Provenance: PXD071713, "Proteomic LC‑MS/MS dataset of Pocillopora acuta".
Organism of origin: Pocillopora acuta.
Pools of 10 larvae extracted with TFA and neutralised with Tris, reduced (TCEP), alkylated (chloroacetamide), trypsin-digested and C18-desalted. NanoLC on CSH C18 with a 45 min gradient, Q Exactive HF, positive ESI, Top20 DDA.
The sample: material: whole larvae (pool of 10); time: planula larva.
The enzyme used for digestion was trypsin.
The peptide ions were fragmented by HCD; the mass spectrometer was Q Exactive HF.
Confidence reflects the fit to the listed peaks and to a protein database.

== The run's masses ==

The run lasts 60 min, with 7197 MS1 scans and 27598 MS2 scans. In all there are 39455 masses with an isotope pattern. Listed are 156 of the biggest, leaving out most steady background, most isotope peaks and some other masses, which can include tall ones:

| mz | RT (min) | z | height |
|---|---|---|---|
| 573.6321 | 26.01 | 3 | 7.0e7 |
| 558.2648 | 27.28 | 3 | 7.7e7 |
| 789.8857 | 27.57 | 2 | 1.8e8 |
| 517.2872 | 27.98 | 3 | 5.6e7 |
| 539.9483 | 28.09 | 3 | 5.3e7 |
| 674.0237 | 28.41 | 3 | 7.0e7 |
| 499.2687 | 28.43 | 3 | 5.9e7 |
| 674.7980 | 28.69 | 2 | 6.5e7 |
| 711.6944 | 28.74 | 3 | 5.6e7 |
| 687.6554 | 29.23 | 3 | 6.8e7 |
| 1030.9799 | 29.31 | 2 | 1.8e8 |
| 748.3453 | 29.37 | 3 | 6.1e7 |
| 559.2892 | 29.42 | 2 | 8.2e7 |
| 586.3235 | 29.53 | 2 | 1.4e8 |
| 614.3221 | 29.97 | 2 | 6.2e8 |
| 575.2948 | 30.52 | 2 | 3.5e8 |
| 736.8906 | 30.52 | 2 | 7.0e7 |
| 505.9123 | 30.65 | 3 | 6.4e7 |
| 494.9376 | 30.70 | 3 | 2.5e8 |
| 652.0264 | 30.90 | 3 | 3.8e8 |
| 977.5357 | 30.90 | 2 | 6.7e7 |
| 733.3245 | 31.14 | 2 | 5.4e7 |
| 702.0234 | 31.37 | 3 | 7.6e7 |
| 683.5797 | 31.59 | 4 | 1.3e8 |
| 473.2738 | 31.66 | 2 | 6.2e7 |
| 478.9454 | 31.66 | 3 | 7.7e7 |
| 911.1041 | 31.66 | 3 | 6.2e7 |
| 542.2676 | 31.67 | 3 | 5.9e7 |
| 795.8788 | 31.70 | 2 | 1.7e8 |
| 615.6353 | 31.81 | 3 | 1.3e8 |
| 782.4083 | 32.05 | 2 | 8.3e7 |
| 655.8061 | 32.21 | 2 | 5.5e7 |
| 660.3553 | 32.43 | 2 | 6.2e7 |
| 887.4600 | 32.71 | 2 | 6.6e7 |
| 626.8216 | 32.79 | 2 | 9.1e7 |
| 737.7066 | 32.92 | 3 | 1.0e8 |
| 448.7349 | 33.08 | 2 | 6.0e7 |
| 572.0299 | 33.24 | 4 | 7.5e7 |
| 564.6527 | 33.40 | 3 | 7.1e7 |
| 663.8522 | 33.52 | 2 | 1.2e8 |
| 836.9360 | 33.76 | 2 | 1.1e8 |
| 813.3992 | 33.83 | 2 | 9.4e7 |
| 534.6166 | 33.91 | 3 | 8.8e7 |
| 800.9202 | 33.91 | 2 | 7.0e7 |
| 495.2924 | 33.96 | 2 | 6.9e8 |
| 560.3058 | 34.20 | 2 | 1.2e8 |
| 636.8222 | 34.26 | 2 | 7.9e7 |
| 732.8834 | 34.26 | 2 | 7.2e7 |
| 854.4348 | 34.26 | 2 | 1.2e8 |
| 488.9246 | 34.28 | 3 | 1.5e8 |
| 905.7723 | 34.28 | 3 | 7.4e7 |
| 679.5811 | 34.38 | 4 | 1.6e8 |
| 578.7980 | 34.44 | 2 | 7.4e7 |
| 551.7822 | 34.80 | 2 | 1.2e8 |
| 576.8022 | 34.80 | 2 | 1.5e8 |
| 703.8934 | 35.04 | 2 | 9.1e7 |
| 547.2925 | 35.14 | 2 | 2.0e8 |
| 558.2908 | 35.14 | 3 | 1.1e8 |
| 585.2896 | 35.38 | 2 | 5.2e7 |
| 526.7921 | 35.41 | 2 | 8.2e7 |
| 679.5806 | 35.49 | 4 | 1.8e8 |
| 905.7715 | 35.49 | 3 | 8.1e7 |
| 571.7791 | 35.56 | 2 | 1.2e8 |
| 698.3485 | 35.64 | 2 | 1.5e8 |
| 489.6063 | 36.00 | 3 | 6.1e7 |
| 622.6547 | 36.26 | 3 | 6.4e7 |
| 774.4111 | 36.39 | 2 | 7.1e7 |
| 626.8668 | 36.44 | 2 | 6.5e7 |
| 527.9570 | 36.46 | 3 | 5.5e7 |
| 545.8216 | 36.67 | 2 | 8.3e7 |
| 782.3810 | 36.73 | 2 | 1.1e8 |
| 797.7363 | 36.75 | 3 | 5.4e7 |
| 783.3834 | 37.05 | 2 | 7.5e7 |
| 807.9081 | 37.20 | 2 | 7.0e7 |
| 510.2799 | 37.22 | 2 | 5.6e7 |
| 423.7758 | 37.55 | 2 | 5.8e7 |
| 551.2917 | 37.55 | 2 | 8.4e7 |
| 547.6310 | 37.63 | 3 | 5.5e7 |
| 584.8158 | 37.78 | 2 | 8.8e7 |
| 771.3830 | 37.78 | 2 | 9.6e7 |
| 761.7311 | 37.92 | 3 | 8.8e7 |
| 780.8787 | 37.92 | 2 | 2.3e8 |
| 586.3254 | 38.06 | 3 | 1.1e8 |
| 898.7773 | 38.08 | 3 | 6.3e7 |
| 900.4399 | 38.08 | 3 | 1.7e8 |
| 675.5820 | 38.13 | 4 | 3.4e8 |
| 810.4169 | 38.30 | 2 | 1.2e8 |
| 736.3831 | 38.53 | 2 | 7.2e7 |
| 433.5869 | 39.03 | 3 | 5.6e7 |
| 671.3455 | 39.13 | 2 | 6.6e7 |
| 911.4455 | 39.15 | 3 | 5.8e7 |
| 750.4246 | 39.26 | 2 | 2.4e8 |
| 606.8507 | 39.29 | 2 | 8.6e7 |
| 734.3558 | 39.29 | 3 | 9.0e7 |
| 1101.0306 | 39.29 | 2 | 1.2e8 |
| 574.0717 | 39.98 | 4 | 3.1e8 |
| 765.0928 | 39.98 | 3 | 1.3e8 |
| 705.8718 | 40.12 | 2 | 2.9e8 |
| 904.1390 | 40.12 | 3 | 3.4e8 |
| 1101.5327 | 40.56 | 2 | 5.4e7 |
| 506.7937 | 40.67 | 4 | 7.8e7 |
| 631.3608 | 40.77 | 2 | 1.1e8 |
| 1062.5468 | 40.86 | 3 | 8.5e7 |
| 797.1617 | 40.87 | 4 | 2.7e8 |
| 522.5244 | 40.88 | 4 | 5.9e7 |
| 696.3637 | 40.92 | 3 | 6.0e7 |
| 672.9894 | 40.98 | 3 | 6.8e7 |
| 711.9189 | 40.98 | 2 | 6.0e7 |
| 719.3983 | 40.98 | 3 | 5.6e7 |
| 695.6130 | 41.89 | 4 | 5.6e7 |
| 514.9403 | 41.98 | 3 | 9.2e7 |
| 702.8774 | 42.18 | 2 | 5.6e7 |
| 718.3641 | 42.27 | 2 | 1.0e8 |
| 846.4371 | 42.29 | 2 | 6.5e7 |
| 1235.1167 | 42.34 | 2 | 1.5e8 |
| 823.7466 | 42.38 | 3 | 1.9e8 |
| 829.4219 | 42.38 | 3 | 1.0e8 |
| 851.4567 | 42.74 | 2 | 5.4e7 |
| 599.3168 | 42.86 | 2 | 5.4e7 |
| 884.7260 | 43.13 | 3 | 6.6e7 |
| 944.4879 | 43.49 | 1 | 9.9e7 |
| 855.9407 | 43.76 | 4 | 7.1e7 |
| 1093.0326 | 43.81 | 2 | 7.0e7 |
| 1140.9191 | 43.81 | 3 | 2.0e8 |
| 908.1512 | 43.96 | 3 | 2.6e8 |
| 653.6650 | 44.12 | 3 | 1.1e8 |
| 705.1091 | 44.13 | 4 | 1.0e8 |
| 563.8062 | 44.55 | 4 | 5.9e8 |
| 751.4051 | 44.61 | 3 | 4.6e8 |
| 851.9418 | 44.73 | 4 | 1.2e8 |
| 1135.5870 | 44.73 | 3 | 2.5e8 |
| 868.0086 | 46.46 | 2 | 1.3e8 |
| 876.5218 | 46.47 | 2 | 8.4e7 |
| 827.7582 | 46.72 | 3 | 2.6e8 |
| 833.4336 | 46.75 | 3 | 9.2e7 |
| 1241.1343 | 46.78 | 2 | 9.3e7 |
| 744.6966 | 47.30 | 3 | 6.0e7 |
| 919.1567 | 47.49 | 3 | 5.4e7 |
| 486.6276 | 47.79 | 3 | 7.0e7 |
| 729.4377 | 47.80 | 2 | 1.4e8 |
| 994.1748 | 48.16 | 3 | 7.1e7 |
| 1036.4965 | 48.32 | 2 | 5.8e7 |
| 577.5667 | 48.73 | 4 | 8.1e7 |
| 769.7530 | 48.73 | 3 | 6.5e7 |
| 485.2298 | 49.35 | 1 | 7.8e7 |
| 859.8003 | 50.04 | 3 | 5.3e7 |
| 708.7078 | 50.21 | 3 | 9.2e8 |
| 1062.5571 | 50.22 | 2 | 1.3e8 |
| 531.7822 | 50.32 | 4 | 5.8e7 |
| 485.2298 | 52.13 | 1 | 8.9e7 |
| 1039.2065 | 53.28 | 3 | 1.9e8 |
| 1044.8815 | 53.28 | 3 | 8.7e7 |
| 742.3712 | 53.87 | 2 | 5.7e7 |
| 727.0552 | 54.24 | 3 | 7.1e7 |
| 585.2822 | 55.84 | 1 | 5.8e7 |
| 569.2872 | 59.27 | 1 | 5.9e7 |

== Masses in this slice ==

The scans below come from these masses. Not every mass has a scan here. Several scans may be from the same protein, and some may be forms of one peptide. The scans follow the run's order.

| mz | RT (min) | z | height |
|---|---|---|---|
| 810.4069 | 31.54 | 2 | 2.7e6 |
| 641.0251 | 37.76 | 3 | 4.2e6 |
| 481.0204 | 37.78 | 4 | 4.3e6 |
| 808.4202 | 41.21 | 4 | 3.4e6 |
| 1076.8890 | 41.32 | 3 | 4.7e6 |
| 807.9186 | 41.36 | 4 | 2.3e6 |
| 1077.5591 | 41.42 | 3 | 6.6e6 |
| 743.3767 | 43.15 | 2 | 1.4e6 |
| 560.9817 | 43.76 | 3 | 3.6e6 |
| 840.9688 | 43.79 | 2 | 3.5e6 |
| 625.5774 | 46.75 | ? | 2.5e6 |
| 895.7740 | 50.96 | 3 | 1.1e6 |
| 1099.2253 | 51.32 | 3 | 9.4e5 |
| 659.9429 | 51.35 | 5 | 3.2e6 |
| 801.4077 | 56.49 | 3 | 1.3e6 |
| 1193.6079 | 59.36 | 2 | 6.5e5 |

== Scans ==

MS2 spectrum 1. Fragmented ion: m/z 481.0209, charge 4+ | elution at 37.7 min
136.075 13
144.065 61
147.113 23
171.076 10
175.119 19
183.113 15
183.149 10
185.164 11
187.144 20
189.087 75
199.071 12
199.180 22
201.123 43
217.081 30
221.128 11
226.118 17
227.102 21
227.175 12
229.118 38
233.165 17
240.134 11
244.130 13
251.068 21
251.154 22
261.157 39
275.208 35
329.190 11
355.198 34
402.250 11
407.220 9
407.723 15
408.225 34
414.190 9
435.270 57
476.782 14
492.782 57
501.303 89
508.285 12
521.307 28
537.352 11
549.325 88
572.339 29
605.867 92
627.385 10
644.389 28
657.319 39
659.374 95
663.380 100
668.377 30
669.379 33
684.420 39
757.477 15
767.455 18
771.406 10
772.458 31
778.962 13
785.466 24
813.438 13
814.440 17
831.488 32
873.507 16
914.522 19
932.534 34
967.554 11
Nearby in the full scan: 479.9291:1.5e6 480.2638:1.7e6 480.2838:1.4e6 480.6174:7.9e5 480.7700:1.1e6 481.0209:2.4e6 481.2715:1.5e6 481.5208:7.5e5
Top hit: DTFGIRPLFTLSAPEKK selected as M+1
Chance of being right: 0.99
Peaks accounted for: 147.113 [y1], 189.087 [a2], 199.071 [b2-H2O], 217.081 [b2], 251.154 [y4++], 275.208 [y2], 355.198 [internal-PEK], 501.303 [y4], 572.339 [y5], 659.374 [y6], 772.458 [y7], 778.962 [y14++], 873.507 [y8]

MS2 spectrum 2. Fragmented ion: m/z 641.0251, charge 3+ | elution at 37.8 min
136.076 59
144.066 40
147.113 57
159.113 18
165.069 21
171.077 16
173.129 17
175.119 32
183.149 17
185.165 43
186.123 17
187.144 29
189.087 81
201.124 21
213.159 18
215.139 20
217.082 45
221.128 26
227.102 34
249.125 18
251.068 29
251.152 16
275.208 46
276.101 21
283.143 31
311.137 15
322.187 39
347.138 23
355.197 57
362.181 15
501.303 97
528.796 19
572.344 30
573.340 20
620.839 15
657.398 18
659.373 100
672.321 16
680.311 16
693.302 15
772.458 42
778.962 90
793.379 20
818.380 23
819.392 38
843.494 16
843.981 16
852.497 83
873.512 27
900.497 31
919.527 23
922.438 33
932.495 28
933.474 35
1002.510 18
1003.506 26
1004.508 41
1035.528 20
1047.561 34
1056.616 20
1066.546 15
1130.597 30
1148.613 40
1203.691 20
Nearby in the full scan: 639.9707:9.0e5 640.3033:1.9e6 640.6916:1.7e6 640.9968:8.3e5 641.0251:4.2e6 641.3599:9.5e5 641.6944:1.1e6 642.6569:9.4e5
Top hit: DTFGIRPLFTLSAPEKK selected as M+1
Chance of being right: 0.99
Peaks accounted for: 147.113 [y1], 173.129 [internal-LS-CO], 187.144 [internal-TL-CO], 189.087 [a2], 201.124 [internal-LS], 215.139 [internal-TL], 217.082 [b2], 221.128 [internal-TF-CO], 227.102 [internal-PE], 249.125 [internal-TF], 251.152 [y4++], 275.208 [y2], 355.197 [internal-PEK], 501.303 [y4], 572.344 [y5], 659.373 [y6], 772.458 [y7], 778.962 [y14++], 843.494 [y15-H2O++], 843.981 [y15-NH3++], 852.497 [y15++], 873.512 [y8], 900.497 [b8], 1047.561 [b9], 1130.597 [b10-H2O], 1148.613 [b10]

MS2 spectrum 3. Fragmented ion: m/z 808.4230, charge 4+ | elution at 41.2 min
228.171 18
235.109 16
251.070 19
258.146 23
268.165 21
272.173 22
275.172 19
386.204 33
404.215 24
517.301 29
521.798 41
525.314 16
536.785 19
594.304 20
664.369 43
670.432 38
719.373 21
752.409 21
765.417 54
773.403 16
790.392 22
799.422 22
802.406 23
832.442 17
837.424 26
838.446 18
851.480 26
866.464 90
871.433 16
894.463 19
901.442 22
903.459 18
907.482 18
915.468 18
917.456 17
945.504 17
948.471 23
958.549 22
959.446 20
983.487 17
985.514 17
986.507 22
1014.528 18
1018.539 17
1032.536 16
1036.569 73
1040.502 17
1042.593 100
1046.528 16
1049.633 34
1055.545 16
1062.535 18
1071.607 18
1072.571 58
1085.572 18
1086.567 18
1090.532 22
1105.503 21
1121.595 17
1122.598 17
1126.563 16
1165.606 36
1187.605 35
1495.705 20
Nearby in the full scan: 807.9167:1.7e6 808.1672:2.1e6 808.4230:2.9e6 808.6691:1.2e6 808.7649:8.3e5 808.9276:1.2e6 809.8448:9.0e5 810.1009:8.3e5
Top hit: VVVKPFPPGQYASYSLSNEEGLTTFIEQK selected as M+2
Chance of being right: 0.90
Peaks accounted for: 258.146 [y2-NH3], 275.172 [y2], 386.204 [y3-H2O], 404.215 [y3], 517.301 [y4], 525.314 [b10++], 664.369 [y5], 670.432 [b6], 765.417 [y6], 802.406 [b15-NH3++], 866.464 [y7], 1032.536 [b19++], 1036.569 [y9], 1049.633 [b10], 1090.532 [y19++], 1165.606 [y10]

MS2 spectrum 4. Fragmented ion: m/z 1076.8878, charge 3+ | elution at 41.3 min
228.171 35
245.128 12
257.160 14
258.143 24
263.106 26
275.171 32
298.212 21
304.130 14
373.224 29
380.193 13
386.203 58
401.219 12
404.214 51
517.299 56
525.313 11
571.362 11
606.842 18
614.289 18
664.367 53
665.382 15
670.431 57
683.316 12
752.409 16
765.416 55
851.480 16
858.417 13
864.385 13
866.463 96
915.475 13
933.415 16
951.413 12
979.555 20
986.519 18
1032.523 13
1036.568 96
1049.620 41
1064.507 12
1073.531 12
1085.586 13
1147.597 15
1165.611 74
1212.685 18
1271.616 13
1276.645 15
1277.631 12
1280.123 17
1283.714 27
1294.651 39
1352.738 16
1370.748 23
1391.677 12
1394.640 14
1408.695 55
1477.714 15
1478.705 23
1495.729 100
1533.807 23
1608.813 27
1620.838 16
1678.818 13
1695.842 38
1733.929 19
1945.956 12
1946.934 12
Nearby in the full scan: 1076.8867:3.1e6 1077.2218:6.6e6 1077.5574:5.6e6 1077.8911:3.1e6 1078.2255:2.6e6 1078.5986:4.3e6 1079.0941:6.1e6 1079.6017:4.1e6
Top hit: VVVKPFPPGQYASYSLSNEEGLTTFIEQK
Chance of being right: 0.99
Peaks accounted for: 228.171 [internal-VK], 245.128 [internal-PF], 257.160 [y2-H2O], 258.143 [y2-NH3], 275.171 [y2], 298.212 [b3], 373.224 [internal-KPF], 380.193 [internal-PPGQ], 386.203 [y3-H2O], 404.214 [y3], 517.299 [y4], 525.313 [b10++], 606.842 [b11++], 664.367 [y5], 670.431 [b6], 765.416 [y6], 866.463 [y7], 979.555 [y8], 1032.523 [b19++], 1036.568 [y9], 1049.620 [b10], 1147.597 [y10-H2O], 1165.611 [y10], 1212.685 [b11], 1271.616 [y23-NH3++], 1276.645 [y11-H2O], 1277.631 [y11-NH3], 1280.123 [y23++], 1283.714 [b12], 1294.651 [y11], 1352.738 [b13-H2O], 1370.748 [b13], 1391.677 [y12-NH3], 1408.695 [y12], 1477.714 [y13-H2O], 1478.705 [y13-NH3], 1495.729 [y13], 1533.807 [b14], 1608.813 [y14], 1620.838 [b15], 1678.818 [y15-NH3], 1695.842 [y15], 1733.929 [b16], 1945.956 [y17]

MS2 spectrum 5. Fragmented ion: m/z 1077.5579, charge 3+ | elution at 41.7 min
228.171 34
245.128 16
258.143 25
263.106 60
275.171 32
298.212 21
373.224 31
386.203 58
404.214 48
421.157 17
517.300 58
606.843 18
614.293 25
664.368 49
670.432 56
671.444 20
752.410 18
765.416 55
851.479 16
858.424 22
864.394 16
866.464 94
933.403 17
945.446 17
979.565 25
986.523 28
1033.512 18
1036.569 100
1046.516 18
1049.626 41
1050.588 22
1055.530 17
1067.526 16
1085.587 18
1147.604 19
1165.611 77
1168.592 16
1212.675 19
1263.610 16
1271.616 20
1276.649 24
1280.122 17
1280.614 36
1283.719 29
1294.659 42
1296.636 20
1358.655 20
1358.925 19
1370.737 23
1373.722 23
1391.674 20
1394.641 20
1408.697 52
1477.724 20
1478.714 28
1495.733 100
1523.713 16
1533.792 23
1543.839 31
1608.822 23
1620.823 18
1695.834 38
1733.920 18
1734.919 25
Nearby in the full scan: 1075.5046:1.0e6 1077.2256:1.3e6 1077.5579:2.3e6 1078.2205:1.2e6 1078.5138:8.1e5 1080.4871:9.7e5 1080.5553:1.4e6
Top hit: VVVKPFPPGQYASYSLSNEEGLTTFIEQK selected as M+2
Chance of being right: 0.99
Peaks accounted for: 228.171 [internal-VK], 245.128 [internal-PF], 258.143 [y2-NH3], 275.171 [y2], 298.212 [b3], 373.224 [internal-KPF], 386.203 [y3-H2O], 404.214 [y3], 517.300 [y4], 606.843 [b11++], 614.293 [internal-PPGQYA], 664.368 [y5], 670.432 [b6], 765.416 [y6], 866.464 [y7], 979.565 [y8], 1036.569 [y9], 1049.626 [b10], 1147.604 [y10-H2O], 1165.611 [y10], 1212.675 [b11], 1271.616 [y23-NH3++], 1276.649 [y11-H2O], 1280.122 [y23++], 1280.614 [y23++ iso1], 1283.719 [b12], 1294.659 [y11], 1370.737 [b13], 1391.674 [y12-NH3], 1408.697 [y12], 1477.724 [b27++], 1478.714 [y13-NH3], 1495.733 [y13], 1533.792 [b14], 1608.822 [y14], 1620.823 [b15], 1695.834 [y15], 1733.920 [b16], 1734.919 [b16 iso1]

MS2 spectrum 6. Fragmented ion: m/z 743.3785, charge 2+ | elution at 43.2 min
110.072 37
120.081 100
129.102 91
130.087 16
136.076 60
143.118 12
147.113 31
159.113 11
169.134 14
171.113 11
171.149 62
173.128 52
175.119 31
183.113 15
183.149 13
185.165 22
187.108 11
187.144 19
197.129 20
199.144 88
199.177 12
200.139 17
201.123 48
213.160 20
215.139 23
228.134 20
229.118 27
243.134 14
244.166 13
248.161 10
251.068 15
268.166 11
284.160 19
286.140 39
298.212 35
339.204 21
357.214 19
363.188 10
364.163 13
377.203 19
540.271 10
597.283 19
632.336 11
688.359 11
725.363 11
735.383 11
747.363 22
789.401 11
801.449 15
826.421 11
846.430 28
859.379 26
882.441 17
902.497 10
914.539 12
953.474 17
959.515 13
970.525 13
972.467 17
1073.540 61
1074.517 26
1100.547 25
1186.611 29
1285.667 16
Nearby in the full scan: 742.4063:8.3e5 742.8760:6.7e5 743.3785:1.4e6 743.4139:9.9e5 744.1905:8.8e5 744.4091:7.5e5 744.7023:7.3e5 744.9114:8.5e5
Top hit: LDGVFAFC(+57.02)VIDTK selected as M+1
Chance of being right: 0.99
Peaks accounted for: 120.081 [immonium F], 129.102 [y1-H2O], 130.087 [y1-NH3], 147.113 [y1], 201.123 [a2], 229.118 [b2], 248.161 [y2], 286.140 [b3], 363.188 [y3], 882.441 [y7], 953.474 [y8], 1100.547 [y9]

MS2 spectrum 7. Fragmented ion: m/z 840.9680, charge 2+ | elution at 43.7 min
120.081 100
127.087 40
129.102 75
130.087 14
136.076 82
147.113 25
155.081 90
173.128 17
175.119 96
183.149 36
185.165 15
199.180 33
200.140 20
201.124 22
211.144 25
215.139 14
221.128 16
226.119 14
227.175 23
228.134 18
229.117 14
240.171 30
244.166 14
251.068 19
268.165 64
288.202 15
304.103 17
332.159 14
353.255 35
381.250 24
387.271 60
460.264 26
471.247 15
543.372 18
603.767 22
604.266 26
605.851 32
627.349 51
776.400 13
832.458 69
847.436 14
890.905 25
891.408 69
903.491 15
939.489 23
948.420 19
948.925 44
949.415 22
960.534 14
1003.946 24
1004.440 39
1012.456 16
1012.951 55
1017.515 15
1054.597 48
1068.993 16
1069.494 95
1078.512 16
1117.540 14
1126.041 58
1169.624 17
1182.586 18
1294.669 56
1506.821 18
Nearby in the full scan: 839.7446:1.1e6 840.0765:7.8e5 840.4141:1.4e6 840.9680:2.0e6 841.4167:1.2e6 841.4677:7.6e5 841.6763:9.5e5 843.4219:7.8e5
Top hit: RLLEDLYLYDVLR
Chance of being right: 0.99
Peaks accounted for: 136.076 [immonium Y], 175.119 [y1], 288.202 [y2], 387.271 [y3], 471.247 [internal-LLED], 627.349 [b5], 832.458 [precursor-NH3++], 903.491 [b7], 1054.597 [y8], 1169.624 [y9], 1294.669 [b10], 1506.821 [b12]

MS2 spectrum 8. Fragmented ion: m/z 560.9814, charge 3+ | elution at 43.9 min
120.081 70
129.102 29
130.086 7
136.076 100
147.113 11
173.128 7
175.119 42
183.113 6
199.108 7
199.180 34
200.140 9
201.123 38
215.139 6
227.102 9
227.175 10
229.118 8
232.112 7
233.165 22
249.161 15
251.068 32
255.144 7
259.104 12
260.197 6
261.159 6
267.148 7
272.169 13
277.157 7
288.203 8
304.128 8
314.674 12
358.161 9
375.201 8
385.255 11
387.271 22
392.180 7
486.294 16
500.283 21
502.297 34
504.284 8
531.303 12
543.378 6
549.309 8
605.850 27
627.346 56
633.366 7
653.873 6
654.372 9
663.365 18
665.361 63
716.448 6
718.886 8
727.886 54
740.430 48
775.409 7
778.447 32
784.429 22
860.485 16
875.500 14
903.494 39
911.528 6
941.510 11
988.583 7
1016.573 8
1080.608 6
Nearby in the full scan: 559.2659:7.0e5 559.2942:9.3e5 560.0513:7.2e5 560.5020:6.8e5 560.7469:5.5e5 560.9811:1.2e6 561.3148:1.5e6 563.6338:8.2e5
Same neutral mass as scan 7, in a different charge state and at about the same time. The peaks in common include scan 7's b5, b7, y1, y2 and y3.
Top hit: RLLEDLYLYDVLR
Chance of being right: 0.99
Peaks accounted for: 136.076 [immonium Y], 175.119 [y1], 199.180 [internal-LL-CO], 201.123 [internal-DL-CO], 227.175 [internal-LL], 229.118 [internal-DL], 249.161 [internal-LY-CO], 277.157 [internal-LY], 288.203 [y2], 358.161 [internal-LED], 387.271 [y3], 392.180 [internal-DLY], 500.283 [b8-NH3++], 502.297 [y4], 627.346 [b5], 665.361 [y5], 740.430 [b6], 778.447 [y6], 875.500 [a7], 903.494 [b7], 941.510 [y7], 988.583 [a8], 1016.573 [b8]

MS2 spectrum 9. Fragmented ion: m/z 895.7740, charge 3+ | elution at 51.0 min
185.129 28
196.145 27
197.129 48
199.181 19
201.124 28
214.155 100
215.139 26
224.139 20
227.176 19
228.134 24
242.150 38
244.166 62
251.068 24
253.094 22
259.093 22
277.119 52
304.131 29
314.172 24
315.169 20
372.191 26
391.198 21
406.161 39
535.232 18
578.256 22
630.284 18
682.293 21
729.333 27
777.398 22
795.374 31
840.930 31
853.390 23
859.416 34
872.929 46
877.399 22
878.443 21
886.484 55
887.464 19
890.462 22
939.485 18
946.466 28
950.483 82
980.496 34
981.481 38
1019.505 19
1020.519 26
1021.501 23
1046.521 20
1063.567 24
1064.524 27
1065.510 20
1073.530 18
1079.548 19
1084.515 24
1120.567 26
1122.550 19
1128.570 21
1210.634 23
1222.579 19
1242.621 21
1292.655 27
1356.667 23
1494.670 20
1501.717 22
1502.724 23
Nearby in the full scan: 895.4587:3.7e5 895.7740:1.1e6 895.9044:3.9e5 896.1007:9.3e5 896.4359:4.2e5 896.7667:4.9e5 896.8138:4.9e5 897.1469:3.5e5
Top hit: QIFEEFFPDQGHFIPYLWM(+15.99)PK
Chance of being right: 0.90
Peaks accounted for: 214.155 [a2], 224.139 [b2-H2O], 242.150 [b2], 244.166 [y2], 372.191 [b3-NH3], 391.198 [y3], 406.161 [internal-FEE], 630.284 [b5-NH3], 682.293 [internal-PDQGHF], 729.333 [b12-H2O++], 840.930 [y14-CH4SO++], 872.929 [y14++], 886.484 [y7-CH4SO], 946.466 [y15++], 950.483 [y7], 1063.567 [y8], 1084.515 [y17++], 1210.634 [y9], 1222.579 [y19++]

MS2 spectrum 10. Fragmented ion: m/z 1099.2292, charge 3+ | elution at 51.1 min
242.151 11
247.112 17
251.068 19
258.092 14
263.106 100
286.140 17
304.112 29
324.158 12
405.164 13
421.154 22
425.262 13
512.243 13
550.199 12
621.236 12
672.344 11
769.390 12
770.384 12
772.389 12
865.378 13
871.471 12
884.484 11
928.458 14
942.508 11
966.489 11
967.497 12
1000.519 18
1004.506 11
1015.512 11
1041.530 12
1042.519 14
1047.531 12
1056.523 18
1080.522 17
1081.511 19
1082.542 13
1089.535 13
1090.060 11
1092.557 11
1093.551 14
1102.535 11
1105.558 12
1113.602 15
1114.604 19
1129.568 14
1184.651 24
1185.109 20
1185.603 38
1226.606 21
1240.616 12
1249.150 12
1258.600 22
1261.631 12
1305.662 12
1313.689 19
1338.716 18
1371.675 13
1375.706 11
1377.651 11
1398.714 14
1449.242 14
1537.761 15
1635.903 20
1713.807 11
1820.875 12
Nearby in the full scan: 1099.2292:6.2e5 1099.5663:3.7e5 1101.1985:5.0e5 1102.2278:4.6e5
Top hit: GVEITGEIKPEYSEILSHEALEFLADLHR
Chance of being right: 0.90
Peaks accounted for: 286.140 [b3], 425.262 [y3], 769.390 [y13++], 871.471 [y7], 1000.519 [y8], 1047.531 [b19-H2O++], 1056.523 [b19++], 1093.551 [precursor-NH3+++], 1113.602 [y9], 1114.604 [y9 iso1], 1184.651 [y10], 1185.109 [y20++], 1185.603 [y20++ iso1], 1240.616 [y21-NH3++], 1249.150 [y21++], 1305.662 [y22++], 1313.689 [y11], 1398.714 [y24++], 1449.242 [y25++], 1537.761 [y13]

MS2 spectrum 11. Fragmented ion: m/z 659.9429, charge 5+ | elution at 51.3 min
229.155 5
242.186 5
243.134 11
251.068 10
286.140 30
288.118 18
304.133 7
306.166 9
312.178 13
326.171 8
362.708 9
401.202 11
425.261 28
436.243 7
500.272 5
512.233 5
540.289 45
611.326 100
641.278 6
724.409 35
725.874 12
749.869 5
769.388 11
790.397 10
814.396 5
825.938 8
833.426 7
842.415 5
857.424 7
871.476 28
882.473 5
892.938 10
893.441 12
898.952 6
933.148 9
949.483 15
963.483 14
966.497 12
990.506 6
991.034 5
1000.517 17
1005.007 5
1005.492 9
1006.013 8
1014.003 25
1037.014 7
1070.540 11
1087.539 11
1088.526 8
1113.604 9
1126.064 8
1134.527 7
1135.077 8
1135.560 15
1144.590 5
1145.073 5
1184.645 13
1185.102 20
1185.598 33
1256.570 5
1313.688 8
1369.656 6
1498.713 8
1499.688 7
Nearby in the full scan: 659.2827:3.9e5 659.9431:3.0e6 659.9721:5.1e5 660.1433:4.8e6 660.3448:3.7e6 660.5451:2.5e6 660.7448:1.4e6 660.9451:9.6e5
Same neutral mass as scan 10, at another charge and at about the same time. Recurring here: that scan's y3, y7, y8, y9, y10, y11, y13++ and y20++.
Top hit: GVEITGEIKPEYSEILSHEALEFLADLHR
Chance of being right: 0.99
Peaks accounted for: 242.186 [internal-IK], 243.134 [internal-EI], 286.140 [b3], 288.118 [internal-TGE], 306.166 [y5++], 312.178 [y2], 362.708 [y6++], 401.202 [internal-EITG], 425.261 [y3], 436.243 [y7++], 500.272 [b5], 540.289 [y4], 611.326 [y5], 724.409 [y6], 725.874 [y12++], 769.388 [y13++], 790.397 [y20+++], 825.938 [y14++], 871.476 [y7], 882.473 [y15++], 966.497 [y25+++], 990.506 [y17++], 1000.517 [y8], 1113.604 [y9], 1184.645 [y10], 1185.102 [y20++], 1185.598 [y20++ iso1], 1313.688 [y11]

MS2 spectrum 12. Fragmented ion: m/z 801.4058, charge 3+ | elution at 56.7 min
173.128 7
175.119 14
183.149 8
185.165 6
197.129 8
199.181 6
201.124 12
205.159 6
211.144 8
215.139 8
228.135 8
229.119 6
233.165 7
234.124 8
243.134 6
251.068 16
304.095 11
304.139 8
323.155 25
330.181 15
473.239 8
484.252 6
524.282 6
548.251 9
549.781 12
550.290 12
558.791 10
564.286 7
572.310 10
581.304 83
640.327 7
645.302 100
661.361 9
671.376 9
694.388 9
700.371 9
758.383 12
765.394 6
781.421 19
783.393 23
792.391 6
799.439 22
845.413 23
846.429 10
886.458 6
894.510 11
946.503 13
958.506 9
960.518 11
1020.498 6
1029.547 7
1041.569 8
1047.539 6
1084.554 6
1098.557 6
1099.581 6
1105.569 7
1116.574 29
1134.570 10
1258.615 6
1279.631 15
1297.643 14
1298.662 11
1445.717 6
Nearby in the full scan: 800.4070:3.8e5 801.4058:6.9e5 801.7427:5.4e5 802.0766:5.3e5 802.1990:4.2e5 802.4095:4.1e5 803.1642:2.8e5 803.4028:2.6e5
Top hit: VPFLDVQFTSYFLSLPPEM(+15.99)R
Chance of being right: 0.98
Peaks accounted for: 173.128 [internal-LS-CO], 175.119 [y1], 183.149 [internal-LP-CO], 197.129 [b2], 201.124 [internal-LS], 211.144 [internal-LP], 228.135 [internal-VQ], 229.119 [internal-LD], 323.155 [y5++], 473.239 [internal-PFLD], 484.252 [y4-CH4SO], 548.251 [y4], 572.310 [b5], 581.304 [y5-CH4SO], 645.302 [y5], 671.376 [b6], 694.388 [y6-CH4SO], 700.371 [internal-PFLDVQ], 758.383 [y6], 781.421 [b7-H2O], 799.439 [b7], 845.413 [y7], 946.503 [b8], 958.506 [y8], 1029.547 [b9-H2O], 1041.569 [y9-CH4SO], 1047.539 [b9], 1105.569 [y9], 1116.574 [b10-H2O], 1134.570 [b10], 1279.631 [b11-H2O], 1297.643 [b11]

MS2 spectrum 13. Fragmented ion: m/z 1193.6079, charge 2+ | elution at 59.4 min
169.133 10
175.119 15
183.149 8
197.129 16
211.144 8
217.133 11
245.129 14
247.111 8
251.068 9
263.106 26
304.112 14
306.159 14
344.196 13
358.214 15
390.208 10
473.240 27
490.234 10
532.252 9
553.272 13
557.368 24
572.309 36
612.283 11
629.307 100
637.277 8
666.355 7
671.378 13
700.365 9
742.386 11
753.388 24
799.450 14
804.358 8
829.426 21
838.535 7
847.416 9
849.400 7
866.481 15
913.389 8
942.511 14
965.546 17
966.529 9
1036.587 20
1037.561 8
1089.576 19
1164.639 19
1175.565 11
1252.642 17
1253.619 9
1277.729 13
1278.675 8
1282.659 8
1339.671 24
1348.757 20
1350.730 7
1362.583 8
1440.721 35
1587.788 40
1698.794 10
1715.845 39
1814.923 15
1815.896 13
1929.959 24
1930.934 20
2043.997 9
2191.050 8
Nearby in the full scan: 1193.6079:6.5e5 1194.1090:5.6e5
Relative to scan 12, the neutral mass is about 15.99 Da lighter. Recurring here: that scan's b2, b5, b6 and y1. Moved by the same mass: that scan's y4 to 532.252, y5 to 629.307, y6 to 742.386, y7 to 829.426, y8 to 942.511.
Top hit: VPFLDVQFTSYFLSLPPEMR
Chance of being right: 0.99
Peaks accounted for: 169.133 [a2], 175.119 [y1], 183.149 [internal-LP-CO], 197.129 [b2], 211.144 [internal-LP], 217.133 [internal-PF-CO], 245.129 [internal-PF], 306.159 [y2], 344.196 [b3], 358.214 [internal-PFL], 473.240 [internal-PFLD], 532.252 [y4], 572.309 [b5], 612.283 [y5-NH3], 629.307 [y5], 671.378 [b6], 700.365 [internal-PFLDVQ], 742.386 [y6], 829.426 [y7], 942.511 [y8], 1089.576 [y9], 1252.642 [y10], 1339.671 [y11], 1440.721 [y12], 1587.788 [y13], 1715.845 [y14], 1814.923 [y15], 1929.959 [y16]

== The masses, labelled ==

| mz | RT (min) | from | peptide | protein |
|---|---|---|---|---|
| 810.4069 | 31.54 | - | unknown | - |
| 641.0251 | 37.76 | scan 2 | DTFGIRPLFTLSAPEKK selected as M+1 | Asparagine synthetase [glutamine-hydrolyzing] (A0AAU9WZP7) |
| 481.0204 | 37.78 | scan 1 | DTFGIRPLFTLSAPEKK selected as M+1 | Asparagine synthetase [glutamine-hydrolyzing] (A0AAU9WZP7) |
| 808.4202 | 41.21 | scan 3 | VVVKPFPPGQYASYSLSNEEGLTTFIEQK selected as M+2 | Asparagine synthetase [glutamine-hydrolyzing] (A0AAU9WZP7) |
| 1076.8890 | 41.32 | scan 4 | VVVKPFPPGQYASYSLSNEEGLTTFIEQK | Asparagine synthetase [glutamine-hydrolyzing] (A0AAU9WZP7) |
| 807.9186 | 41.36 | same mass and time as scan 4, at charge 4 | VVVKPFPPGQYASYSLSNEEGLTTFIEQK | Asparagine synthetase [glutamine-hydrolyzing] (A0AAU9WZP7) |
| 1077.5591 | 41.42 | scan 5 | VVVKPFPPGQYASYSLSNEEGLTTFIEQK selected as M+2 | Asparagine synthetase [glutamine-hydrolyzing] (A0AAU9WZP7) |
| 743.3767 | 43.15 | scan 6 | LDGVFAFC(+57.02)VIDTK selected as M+1 | Asparagine synthetase [glutamine-hydrolyzing] (A0AAU9WZP7) |
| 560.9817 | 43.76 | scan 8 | RLLEDLYLYDVLR | Asparagine synthetase [glutamine-hydrolyzing] (A0AAU9WZP7) |
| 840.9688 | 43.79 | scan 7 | RLLEDLYLYDVLR | Asparagine synthetase [glutamine-hydrolyzing] (A0AAU9WZP7) |
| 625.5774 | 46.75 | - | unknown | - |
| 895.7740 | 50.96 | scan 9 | QIFEEFFPDQGHFIPYLWM(+15.99)PK | Asparagine synthetase [glutamine-hydrolyzing] (A0AAU9WZP7) |
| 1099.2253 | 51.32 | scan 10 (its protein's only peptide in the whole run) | GVEITGEIKPEYSEILSHEALEFLADLHR | malate synthase (A0A3M6TJZ4) (rests on one peptide) |
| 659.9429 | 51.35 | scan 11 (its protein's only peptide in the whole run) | GVEITGEIKPEYSEILSHEALEFLADLHR | malate synthase (A0A3M6TJZ4) (rests on one peptide) |
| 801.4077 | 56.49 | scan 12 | VPFLDVQFTSYFLSLPPEM(+15.99)R | Asparagine synthetase [glutamine-hydrolyzing] (A0AAU9WZP7) |
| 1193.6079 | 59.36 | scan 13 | VPFLDVQFTSYFLSLPPEMR | Asparagine synthetase [glutamine-hydrolyzing] (A0AAU9WZP7) |

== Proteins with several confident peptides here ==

- Scans 1, 2, 3, 4, 5, 6, 7, 8, 9, 12 and 13: 6 peptides of Asparagine synthetase [glutamine-hydrolyzing] (PMEA_00014193, A0AAU9WZP7, Pocillopora meandrina). These scans cover residues 172-184, 193-209, 236-264, 447-459, 473-492 and 577-597 of its 614 residues.